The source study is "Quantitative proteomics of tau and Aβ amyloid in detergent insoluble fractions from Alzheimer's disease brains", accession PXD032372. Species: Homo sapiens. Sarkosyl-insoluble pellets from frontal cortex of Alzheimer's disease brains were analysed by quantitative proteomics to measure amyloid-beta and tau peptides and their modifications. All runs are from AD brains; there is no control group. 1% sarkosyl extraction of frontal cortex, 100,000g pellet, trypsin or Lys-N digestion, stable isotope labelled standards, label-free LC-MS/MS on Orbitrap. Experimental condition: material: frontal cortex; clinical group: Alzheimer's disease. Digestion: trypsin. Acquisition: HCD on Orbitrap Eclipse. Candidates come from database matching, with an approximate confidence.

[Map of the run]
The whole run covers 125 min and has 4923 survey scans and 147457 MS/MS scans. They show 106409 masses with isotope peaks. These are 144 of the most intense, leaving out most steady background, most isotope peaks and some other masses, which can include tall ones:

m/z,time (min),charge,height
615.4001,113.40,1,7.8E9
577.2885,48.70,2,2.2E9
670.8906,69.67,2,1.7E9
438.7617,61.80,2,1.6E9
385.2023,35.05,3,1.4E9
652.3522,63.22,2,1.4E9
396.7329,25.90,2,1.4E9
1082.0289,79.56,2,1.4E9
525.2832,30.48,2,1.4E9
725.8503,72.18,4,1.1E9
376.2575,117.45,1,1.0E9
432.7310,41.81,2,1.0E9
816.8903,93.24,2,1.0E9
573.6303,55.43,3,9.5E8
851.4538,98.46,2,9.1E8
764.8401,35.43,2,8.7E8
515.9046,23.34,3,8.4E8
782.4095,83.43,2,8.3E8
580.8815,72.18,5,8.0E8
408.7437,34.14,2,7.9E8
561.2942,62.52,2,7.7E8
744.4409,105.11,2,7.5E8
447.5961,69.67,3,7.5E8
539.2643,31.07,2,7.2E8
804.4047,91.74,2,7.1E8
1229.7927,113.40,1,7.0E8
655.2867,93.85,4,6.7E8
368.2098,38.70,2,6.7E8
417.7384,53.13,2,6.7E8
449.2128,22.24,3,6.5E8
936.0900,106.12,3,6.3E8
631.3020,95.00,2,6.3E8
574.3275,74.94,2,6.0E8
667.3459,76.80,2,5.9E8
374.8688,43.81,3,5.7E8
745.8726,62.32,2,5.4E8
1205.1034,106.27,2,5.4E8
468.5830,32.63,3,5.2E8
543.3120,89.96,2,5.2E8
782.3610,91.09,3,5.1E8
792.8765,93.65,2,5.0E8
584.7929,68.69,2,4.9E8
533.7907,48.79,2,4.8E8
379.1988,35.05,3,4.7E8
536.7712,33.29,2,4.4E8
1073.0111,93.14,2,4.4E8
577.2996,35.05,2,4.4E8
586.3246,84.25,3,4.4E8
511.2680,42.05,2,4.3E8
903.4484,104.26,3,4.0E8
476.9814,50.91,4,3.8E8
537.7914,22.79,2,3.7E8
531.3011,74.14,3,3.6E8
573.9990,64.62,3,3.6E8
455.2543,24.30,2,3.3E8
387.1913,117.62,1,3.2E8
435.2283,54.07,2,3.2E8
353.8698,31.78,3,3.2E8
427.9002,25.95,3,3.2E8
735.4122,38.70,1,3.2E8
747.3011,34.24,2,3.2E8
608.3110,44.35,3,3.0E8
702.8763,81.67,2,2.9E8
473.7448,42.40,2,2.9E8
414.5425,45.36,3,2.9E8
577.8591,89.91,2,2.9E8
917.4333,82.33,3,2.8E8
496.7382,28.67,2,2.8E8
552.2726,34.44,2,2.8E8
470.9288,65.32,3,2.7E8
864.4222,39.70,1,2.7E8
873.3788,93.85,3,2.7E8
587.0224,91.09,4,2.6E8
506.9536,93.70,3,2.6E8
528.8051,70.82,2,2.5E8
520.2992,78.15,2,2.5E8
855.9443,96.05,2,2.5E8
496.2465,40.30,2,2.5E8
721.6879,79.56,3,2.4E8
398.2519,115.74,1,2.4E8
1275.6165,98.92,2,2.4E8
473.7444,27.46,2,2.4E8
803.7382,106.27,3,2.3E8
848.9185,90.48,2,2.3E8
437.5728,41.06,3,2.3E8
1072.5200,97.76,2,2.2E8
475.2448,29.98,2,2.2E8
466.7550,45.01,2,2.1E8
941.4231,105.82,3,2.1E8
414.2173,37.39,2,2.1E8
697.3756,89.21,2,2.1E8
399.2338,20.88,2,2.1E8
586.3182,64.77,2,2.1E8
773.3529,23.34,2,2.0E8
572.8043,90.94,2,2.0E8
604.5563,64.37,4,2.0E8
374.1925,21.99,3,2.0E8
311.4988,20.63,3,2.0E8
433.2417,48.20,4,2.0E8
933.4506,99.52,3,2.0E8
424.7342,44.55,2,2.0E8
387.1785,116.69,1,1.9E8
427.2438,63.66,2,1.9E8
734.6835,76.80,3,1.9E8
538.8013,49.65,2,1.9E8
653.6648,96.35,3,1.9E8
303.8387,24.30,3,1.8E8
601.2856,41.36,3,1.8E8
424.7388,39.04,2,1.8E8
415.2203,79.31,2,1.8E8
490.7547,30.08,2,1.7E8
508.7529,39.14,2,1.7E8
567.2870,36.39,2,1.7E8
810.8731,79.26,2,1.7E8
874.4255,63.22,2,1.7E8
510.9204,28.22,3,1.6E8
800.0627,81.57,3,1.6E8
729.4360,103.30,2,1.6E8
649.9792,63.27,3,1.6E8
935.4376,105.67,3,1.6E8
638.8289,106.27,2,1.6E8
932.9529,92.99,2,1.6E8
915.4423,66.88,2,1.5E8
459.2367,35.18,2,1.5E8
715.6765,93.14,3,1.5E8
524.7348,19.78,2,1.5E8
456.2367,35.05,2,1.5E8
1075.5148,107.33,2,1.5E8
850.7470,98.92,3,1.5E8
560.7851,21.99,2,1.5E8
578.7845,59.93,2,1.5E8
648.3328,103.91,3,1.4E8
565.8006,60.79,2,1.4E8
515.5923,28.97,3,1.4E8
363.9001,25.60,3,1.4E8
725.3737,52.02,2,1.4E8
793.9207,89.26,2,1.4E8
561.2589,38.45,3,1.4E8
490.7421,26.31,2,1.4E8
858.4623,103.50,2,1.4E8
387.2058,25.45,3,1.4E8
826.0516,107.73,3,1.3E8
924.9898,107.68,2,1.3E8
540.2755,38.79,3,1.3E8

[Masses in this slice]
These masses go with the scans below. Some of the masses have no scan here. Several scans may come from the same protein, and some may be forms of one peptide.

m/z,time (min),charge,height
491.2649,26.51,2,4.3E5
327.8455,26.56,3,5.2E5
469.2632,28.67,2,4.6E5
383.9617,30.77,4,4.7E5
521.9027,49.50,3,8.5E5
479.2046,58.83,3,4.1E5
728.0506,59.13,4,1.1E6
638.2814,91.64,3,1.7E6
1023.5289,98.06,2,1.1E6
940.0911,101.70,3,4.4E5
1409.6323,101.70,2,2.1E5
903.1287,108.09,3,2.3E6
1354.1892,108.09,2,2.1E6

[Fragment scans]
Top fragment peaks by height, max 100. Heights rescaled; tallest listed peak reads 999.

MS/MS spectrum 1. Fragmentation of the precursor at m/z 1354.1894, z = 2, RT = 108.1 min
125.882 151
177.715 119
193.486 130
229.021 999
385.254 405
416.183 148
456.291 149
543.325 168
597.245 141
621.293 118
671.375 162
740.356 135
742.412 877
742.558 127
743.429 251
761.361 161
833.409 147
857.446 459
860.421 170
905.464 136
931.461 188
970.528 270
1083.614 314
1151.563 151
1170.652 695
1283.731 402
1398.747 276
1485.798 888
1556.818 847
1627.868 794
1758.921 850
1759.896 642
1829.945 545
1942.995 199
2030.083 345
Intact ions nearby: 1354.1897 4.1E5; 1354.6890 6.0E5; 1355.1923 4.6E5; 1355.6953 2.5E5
Peptide: VAGTWYSLAMAASDISLLDAQSAPLR
How sure: 99%
Source protein: Beta-lactoglobulin (LGB, P02754, Bos taurus), a common contaminant
Annotated peaks: 1485.798 is y14, 742.412 is y7, 1758.921 is y17, 1556.818 is y15, 1627.868 is y16, 1170.652 is y11, 1829.945 is y18, 857.446 is y8, 385.254 is y3, 1283.731 is y12, 2030.083 is y20, 1083.614 is y10, 1398.747 is y13, 970.528 is y9, 1942.995 is y19, 931.461 is b9-H2O, 860.421 is b8-H2O, 543.325 is y5, 671.375 is y6, 1151.563 is b11, 456.291 is y4

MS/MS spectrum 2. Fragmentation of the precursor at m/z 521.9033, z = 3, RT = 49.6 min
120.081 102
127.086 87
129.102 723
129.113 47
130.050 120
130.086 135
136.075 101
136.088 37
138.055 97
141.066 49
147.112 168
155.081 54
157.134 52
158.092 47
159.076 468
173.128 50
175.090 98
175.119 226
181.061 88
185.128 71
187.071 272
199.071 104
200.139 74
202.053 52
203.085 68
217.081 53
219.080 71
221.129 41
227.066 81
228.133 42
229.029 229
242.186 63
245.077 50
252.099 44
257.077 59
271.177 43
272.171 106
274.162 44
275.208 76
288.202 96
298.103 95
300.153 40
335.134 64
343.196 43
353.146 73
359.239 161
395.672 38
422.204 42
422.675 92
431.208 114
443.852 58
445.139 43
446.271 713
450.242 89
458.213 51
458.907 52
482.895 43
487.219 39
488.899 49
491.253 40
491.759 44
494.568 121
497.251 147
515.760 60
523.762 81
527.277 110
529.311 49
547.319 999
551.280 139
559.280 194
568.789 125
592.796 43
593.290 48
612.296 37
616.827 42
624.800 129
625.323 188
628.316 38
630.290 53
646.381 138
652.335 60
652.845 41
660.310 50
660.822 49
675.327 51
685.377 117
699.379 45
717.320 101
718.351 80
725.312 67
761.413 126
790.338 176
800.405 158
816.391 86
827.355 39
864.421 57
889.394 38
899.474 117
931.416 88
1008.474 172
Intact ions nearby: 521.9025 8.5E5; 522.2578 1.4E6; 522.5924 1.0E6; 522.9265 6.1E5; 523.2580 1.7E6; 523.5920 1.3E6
Peptide: EDAM[Oxidation]AMVDHC[Carbamidomethyl]LKK
How sure: 80%
Could also be: EDAMAM[Oxidation]VDHC[Carbamidomethyl]LKK - 10%
The peaks do not settle the modification site.
Source protein: Matrin-3 (MATR3, P43243)
Annotated peaks under the best match: 129.102 is y1-H2O, 147.112 is y1, 800.405 is y6, 551.280 is y9^2, 130.086 is y1-NH3, 624.800 is y10^2, 899.474 is y7, 685.377 is y5, 298.103 is b3-H2O, 450.242 is y7^2, 227.066 is b2-H2O, 275.208 is y2, 515.760 is y8^2, 217.081 is a2, 245.077 is b2, 660.310 is y11^2, 592.796 is y10-CH4SO^2, 445.139 is b4-H2O, 343.196 is y5^2, 628.316 is y11-CH4SO^2

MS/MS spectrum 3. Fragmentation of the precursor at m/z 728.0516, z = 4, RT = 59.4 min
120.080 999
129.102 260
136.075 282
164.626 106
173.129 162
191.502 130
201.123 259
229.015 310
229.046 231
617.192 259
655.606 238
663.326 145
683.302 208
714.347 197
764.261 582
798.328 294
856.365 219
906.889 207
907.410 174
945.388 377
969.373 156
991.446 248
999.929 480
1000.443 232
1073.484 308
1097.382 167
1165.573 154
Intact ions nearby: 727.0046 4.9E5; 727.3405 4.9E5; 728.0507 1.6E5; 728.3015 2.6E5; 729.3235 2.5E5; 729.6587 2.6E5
Peptide: C[Pyro-carbamidomethyl]RDDSFFGETSHNYHKFDSEYER
How sure: 35%
Source protein: Matrin-3 (MATR3, P43243), if the peptide is right
Annotated peaks: 120.080 is Imm-F, 764.261 is b6, 999.929 is y16^2, 945.388 is y7, 1073.484 is y8, 798.328 is y6, 136.075 is Imm-Y, 617.192 is b5, 655.606 is b16^3, 856.365 is y13^2, 683.302 is y5, 906.889 is y14^2, 1097.382 is b9

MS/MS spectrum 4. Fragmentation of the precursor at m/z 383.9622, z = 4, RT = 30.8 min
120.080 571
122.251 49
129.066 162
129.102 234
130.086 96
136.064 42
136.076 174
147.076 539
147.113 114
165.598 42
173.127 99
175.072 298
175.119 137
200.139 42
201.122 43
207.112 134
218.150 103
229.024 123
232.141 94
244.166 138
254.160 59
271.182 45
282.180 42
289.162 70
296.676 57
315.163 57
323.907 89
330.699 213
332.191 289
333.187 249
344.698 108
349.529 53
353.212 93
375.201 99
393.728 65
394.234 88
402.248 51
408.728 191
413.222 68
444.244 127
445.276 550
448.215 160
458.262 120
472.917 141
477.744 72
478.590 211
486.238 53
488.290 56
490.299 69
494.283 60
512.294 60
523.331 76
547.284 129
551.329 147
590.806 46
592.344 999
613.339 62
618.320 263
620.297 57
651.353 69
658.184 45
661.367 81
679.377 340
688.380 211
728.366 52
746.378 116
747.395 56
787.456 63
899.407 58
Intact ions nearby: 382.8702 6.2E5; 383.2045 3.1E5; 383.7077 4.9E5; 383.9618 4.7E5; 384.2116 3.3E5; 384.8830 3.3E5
Peptide: VPRPSLHQAVDTGR
How sure: 99%
Source protein: Protein EFR3 homolog B (EFR3B, Q9Y2G0)
Annotated peaks: 618.320 is y6, 333.187 is y3, 478.590 is y13^3, 448.215 is y4, 175.119 is y1, 547.284 is y5, 458.262 is b8^2, 746.378 is y7, 232.141 is y2, 394.234 is b7^2, 651.353 is b12^2, 787.456 is b7, 728.366 is y7-H2O, 590.806 is y11^2

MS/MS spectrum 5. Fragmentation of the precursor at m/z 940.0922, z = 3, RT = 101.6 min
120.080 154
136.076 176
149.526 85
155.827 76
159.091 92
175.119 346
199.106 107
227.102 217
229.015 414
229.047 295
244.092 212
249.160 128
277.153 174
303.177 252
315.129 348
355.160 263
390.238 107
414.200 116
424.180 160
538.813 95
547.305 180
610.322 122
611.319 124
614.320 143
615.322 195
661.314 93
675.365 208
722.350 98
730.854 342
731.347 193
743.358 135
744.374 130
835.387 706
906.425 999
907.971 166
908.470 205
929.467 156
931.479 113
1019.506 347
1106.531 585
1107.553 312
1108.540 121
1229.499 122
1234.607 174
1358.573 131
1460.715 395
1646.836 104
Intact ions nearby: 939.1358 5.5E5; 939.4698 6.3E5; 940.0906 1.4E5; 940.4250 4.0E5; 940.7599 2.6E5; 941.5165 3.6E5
Peptide: YLLFC[Carbamidomethyl]MENSAEPEQSLAC[Carbamidomethyl]QC[Carbamidomethyl]LVR
How sure: 99%
Source protein: Beta-lactoglobulin (LGB, P02754, Bos taurus), a common contaminant
Annotated peaks: 906.425 is y7, 835.387 is y6, 1106.531 is y9, 1460.715 is y12, 1019.506 is y8, 175.119 is y1, 730.854 is y12^2, 355.160 is internal-PEQ, 227.102 is internal-EP, 244.092 is internal-EN, 675.365 is y5, 547.305 is y4, 136.076 is Imm-Y, 1234.607 is y10, 277.153 is b2, 120.080 is Imm-F, 1358.573 is b11, 249.160 is a2, 390.238 is b3, 199.106 is internal-EP-CO, 722.350 is y12-NH3^2

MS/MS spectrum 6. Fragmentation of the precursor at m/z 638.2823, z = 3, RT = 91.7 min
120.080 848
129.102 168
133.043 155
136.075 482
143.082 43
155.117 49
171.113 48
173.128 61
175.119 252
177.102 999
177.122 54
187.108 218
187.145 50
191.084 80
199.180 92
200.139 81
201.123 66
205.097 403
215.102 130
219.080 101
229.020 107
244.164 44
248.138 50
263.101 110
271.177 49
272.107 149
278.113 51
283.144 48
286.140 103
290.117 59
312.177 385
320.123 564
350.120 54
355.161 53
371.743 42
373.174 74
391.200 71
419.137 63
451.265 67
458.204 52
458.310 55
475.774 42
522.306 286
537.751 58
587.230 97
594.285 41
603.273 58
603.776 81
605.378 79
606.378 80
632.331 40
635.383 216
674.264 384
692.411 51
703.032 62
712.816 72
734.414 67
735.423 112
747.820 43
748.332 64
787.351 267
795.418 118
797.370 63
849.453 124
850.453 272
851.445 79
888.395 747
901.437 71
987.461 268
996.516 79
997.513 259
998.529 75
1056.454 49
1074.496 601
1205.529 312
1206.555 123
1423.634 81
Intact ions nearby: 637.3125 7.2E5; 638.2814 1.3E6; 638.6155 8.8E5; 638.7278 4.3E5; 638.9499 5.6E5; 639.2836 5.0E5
Peptide: GFDVASMMSVTLSC[Carbamidomethyl]DHR
How sure: 99%
Source protein: Dihydrolipoyllysine-residue acetyltransferase component of pyruvate dehydrogenase complex, mitochondrial (DLAT, P10515)
Annotated peaks: 177.102 is a2, 120.080 is Imm-F, 888.395 is y7, 1074.496 is y9, 320.123 is b3, 205.097 is b2, 312.177 is y2, 674.264 is y5, 1205.529 is y10, 987.461 is y8, 787.351 is y6, 175.119 is y1, 187.108 is internal-SV, 133.043 is Imm-C(cam), 272.107 is internal-ASM-H2O, 215.102 is internal-DV, 263.101 is internal-FD, 286.140 is internal-DVA, 219.080 is internal-SM, 587.230 is y4, 603.776 is y10^2+i, 191.084 is internal-SM-CO, 201.123 is internal-VT, 797.370 is y14^2, 173.128 is internal-VT-CO, 290.117 is internal-ASM, 537.751 is y9^2, 603.273 is y10^2, 350.120 is internal-SMM, 171.113 is internal-VA, 747.820 is y13^2
Further peaks fit a co-eluting peptide: GGYFDEFGIIR, charge 2, m/z 637.31; its peaks: 278.113 is b3, 458.310 is y4, 605.378 is y5, 734.414 is y6, 996.516 is y8

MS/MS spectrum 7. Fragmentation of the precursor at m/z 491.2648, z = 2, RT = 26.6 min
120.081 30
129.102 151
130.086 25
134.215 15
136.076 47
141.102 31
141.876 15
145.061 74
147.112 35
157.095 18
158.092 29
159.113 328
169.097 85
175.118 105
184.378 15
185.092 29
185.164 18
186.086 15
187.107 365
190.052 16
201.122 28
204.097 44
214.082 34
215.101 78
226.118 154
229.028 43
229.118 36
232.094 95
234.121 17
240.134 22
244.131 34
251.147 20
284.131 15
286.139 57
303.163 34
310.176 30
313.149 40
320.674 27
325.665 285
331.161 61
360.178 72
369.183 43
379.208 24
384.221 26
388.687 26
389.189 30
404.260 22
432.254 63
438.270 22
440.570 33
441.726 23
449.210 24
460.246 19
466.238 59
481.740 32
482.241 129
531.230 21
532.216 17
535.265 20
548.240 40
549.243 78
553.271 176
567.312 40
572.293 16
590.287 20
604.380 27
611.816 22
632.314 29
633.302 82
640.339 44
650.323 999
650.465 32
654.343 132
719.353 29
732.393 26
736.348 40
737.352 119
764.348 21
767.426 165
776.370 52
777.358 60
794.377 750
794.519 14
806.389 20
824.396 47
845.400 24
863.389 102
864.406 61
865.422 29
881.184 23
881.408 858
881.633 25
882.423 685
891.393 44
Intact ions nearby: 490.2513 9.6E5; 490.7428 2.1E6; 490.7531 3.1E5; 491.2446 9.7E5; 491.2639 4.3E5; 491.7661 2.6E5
Peptide: VDLSEKYK
How sure: 90%
Source protein: Matrin-3 (MATR3, P43243)
Annotated peaks: 187.107 is a2, 767.426 is y6, 129.102 is y1-H2O, 654.343 is y5, 215.101 is b2, 136.076 is Imm-Y, 567.312 is y4, 147.112 is y1, 310.176 is y2, 865.422 is y7-NH3, 384.221 is y6^2, 130.086 is y1-NH3, 441.726 is y7^2, 438.270 is y3
Further peaks fit a co-eluting peptide: VSGSPSSGFR, charge 2, m/z 490.74; its peaks: 175.118 is y1, 244.131 is b3, 331.161 is b4, 379.208 is y3, 466.238 is y4, 553.271 is y5, 650.323 is y6, 737.352 is y7, 794.377 is y8, 881.408 is y9

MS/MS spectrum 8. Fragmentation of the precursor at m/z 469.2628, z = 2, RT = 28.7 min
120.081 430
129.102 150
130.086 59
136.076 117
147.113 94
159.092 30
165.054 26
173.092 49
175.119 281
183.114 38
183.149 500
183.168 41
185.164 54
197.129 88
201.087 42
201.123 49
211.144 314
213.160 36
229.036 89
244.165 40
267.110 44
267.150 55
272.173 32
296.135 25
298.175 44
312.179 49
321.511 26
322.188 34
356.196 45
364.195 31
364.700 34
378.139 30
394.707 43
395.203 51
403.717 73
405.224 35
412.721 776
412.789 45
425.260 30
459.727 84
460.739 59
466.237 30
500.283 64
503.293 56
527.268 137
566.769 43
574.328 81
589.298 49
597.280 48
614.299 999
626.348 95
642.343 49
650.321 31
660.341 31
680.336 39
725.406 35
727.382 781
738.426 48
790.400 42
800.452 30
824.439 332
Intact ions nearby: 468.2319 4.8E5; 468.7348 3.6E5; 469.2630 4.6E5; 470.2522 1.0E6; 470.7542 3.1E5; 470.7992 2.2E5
Peptide: LPLSSQHR
How sure: 99%
Source protein: Matrin-3 (MATR3, P43243)
Annotated peaks: 614.299 is y5, 727.382 is y6, 412.721 is y7^2, 183.149 is a2, 824.439 is y7, 211.144 is b2, 175.119 is y1, 527.268 is y4, 626.348 is b6, 403.717 is y7-H2O^2, 312.179 is y2, 201.123 is internal-LS, 298.175 is internal-PLS, 183.114 is internal-LS-H2O, 650.321 is internal-PLSSQH, 364.195 is y6^2

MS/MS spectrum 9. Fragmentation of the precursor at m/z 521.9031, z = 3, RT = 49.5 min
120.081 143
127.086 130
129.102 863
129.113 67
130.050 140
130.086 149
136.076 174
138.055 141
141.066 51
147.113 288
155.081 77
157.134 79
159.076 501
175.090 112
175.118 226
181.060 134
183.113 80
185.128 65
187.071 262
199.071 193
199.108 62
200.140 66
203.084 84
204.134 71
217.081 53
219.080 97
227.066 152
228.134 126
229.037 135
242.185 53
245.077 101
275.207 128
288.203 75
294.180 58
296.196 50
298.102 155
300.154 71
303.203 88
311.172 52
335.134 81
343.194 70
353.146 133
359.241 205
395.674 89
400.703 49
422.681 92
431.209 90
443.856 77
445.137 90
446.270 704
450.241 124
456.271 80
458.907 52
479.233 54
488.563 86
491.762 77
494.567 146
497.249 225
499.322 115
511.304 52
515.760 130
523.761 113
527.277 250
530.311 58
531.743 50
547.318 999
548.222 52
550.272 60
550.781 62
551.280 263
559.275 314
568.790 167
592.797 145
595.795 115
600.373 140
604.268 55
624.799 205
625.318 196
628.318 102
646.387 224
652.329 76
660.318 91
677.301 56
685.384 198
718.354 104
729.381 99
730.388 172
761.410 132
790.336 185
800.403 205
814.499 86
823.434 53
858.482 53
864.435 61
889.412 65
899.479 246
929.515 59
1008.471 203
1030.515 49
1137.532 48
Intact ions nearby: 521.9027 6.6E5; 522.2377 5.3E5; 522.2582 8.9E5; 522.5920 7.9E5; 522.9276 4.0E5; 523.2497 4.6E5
Peptide: EDAM[Oxidation]AMVDHC[Carbamidomethyl]LKK
How sure: 98%
Source protein: Matrin-3 (MATR3, P43243)
Annotated peaks: 129.102 is y1-H2O, 147.113 is y1, 551.280 is y9^2, 899.479 is y7, 624.799 is y10^2, 800.403 is y6, 685.384 is y5, 298.102 is b3-H2O, 227.066 is b2-H2O, 130.086 is y1-NH3, 592.797 is y10-CH4SO^2, 515.760 is y8^2, 275.207 is y2, 450.241 is y7^2, 628.318 is y11-CH4SO^2, 245.077 is b2, 660.318 is y11^2, 445.137 is b4-H2O, 343.194 is y5^2, 530.311 is y4-H2O, 217.081 is a2, 400.703 is y6^2, 1030.515 is y8
Further peaks fit a co-eluting peptide: LNTITPVVGK, charge 2, m/z 521.32; its peaks: 204.134 is y2, 228.134 is b2, 303.203 is y3, 499.322 is y5, 600.373 is y6, 814.499 is y8

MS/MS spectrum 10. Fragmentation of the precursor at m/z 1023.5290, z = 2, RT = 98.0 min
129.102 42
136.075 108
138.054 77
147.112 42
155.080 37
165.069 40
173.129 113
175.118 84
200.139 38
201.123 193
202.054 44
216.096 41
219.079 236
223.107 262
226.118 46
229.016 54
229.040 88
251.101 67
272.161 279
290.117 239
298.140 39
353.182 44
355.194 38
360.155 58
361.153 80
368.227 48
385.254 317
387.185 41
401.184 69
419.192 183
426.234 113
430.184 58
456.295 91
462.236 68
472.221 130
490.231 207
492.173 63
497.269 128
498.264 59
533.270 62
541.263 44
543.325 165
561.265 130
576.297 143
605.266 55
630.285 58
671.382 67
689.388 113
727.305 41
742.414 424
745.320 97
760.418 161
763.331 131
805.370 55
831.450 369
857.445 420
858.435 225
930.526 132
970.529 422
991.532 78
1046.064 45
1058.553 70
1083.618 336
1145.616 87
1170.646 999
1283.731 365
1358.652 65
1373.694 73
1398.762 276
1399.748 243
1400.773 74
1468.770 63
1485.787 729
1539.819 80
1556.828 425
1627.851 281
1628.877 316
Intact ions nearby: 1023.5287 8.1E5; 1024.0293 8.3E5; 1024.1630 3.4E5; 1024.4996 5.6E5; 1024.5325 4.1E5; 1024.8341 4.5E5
Relative to scan 1, this peptide measures about 661.32 Da lighter. Shared peaks include scan 1's y9, y10, y11, y12, y13, y14, y15 and y16. Shifted by that mass: scan 1's b11 to 490.231 (b5 here).
Peptide: SLAM[Oxidation]AASDISLLDAQSAPLR
How sure: 99%
Source protein: Beta-lactoglobulin (LGB, P02754, Bos taurus), a common contaminant
Annotated peaks: 1170.646 is y11, 1485.787 is y14, 1556.828 is y15, 742.414 is y7, 970.529 is y9, 857.445 is y8, 1283.731 is y12, 1083.618 is y10, 385.254 is y3, 1627.851 is y16, 272.161 is b3, 1398.762 is y13, 290.117 is internal-AM[Oxidation]A, 219.079 is internal-AM[Oxidation], 490.231 is b5, 201.123 is b2, 419.192 is b4, 543.325 is y5, 763.331 is b8, 472.221 is b5-H2O, 561.265 is b6, 497.269 is b6-CH4SO, 173.129 is a2, 426.234 is b5-CH4SO, 745.320 is b8-H2O, 456.295 is y4, 175.118 is y1, 1539.819 is y15-NH3, 361.153 is internal-AM[Oxidation]AA, 991.532 is precursor-CH4SO^2, 401.184 is b4-H2O, 462.236 is a5, 671.382 is y6, 1468.770 is y14-NH3, 533.270 is a6, 630.285 is b7-H2O, 368.227 is y3-NH3, 387.185 is internal-ASDI, 216.096 is internal-QS, 355.194 is b4-CH4SO

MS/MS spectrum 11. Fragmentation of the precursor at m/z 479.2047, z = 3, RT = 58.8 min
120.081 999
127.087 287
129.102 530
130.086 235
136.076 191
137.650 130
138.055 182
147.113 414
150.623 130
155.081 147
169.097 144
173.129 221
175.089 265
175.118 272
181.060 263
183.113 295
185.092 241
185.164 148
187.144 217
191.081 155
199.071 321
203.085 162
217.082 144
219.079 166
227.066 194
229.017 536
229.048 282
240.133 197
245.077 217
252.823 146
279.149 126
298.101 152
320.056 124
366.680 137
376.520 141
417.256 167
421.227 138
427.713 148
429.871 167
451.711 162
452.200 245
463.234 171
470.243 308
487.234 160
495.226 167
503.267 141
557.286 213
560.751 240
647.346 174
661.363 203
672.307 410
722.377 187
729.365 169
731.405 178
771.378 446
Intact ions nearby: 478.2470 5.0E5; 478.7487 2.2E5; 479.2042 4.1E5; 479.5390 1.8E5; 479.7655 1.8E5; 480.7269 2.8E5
Against scan 9, the neutral mass is about 128.10 Da lighter. Shared peaks include scan 9's b2 and y1. Moved by the same mass, divided by the ion's charge: scan 9's y5 to 557.286 (y4 here), y5^2 to 279.149 (y4^2 here), y6 to 672.307 (y5 here), y7 to 771.378 (y6 here), y8^2 to 451.711 (y7^2 here).
Peptide: EDAM[Oxidation]AMVDHC[Carbamidomethyl]LK
How sure: 70%
Could also be: EDAMAM[Oxidation]VDHC[Carbamidomethyl]LK - 30%
The peaks do not settle the modification site.
Source protein: Matrin-3 (MATR3, P43243)
Annotated peaks under the best match: 129.102 is y1-H2O, 771.378 is y6, 147.113 is y1, 672.307 is y5, 560.751 is y9^2, 130.086 is y1-NH3, 245.077 is b2, 557.286 is y4, 227.066 is b2-H2O, 451.711 is y7^2, 487.234 is y8^2, 298.101 is b3-H2O, 217.082 is a2, 279.149 is y4^2

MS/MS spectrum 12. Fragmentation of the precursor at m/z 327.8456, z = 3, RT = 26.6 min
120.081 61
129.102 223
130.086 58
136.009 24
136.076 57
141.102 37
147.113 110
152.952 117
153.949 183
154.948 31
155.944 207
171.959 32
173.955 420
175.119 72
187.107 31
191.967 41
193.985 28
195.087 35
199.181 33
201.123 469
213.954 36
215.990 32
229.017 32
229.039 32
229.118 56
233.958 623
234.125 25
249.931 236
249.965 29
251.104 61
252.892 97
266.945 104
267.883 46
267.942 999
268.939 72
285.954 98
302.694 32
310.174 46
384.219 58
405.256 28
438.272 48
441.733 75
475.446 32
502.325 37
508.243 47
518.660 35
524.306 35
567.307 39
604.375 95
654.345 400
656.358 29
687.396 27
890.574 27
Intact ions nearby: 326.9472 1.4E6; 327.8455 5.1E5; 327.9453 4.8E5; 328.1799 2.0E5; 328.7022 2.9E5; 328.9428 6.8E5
The same neutral mass as scan 7, at another charge and at about the same time. The peaks in common include scan 7's y1, y2, y3, y4, y5, y6^2 and y7^2.
Peptide: VDLSEKYK
How sure: 99%
Source protein: Matrin-3 (MATR3, P43243)
Annotated peaks: 654.345 is y5, 129.102 is y1-H2O, 147.113 is y1, 441.733 is y7^2, 384.219 is y6^2, 130.086 is y1-NH3, 136.076 is Imm-Y, 438.272 is y3, 310.174 is y2, 567.307 is y4, 187.107 is a2

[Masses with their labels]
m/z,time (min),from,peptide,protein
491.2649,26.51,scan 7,VDLSEKYK,MATR3
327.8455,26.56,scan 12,VDLSEKYK,MATR3
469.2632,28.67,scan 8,LPLSSQHR,MATR3
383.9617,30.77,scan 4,VPRPSLHQAVDTGR,EFR3B
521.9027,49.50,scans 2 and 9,EDAM[Oxidation]AMVDHC[Carbamidomethyl]LKK,MATR3
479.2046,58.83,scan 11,EDAM[Oxidation]AMVDHC[Carbamidomethyl]LK (site uncertain),MATR3
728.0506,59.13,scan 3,C[Pyro-carbamidomethyl]RDDSFFGETSHNYHKFDSEYER (only a guess),"MATR3, if the peptide is right"
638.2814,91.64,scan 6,GFDVASMMSVTLSC[Carbamidomethyl]DHR,DLAT
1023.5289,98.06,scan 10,SLAM[Oxidation]AASDISLLDAQSAPLR,"LGB of Bos taurus, a contaminant"
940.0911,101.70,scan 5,YLLFC[Carbamidomethyl]MENSAEPEQSLAC[Carbamidomethyl]QC[Carbamidomethyl]LVR,"LGB of Bos taurus, a contaminant"
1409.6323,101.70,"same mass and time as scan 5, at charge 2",YLLFC[Carbamidomethyl]MENSAEPEQSLAC[Carbamidomethyl]QC[Carbamidomethyl]LVR,"LGB of Bos taurus, a contaminant"
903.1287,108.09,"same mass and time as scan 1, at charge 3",VAGTWYSLAMAASDISLLDAQSAPLR,"LGB of Bos taurus, a contaminant"
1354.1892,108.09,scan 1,VAGTWYSLAMAASDISLLDAQSAPLR,"LGB of Bos taurus, a contaminant"

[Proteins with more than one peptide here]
- Scans 1, 5 and 10: 3 peptides of Beta-lactoglobulin (LGB, P02754, Bos taurus), a common contaminant. These scans cover residues 31-56 and 118-140 of its 178 residues.
- Scans 2, 7, 8, 9, 11 and 12: 4 peptides of Matrin-3 (MATR3, P43243). These scans cover residues 95-102, 543-555 and 566-573 of its 847 residues. Scan 3 may belong here too.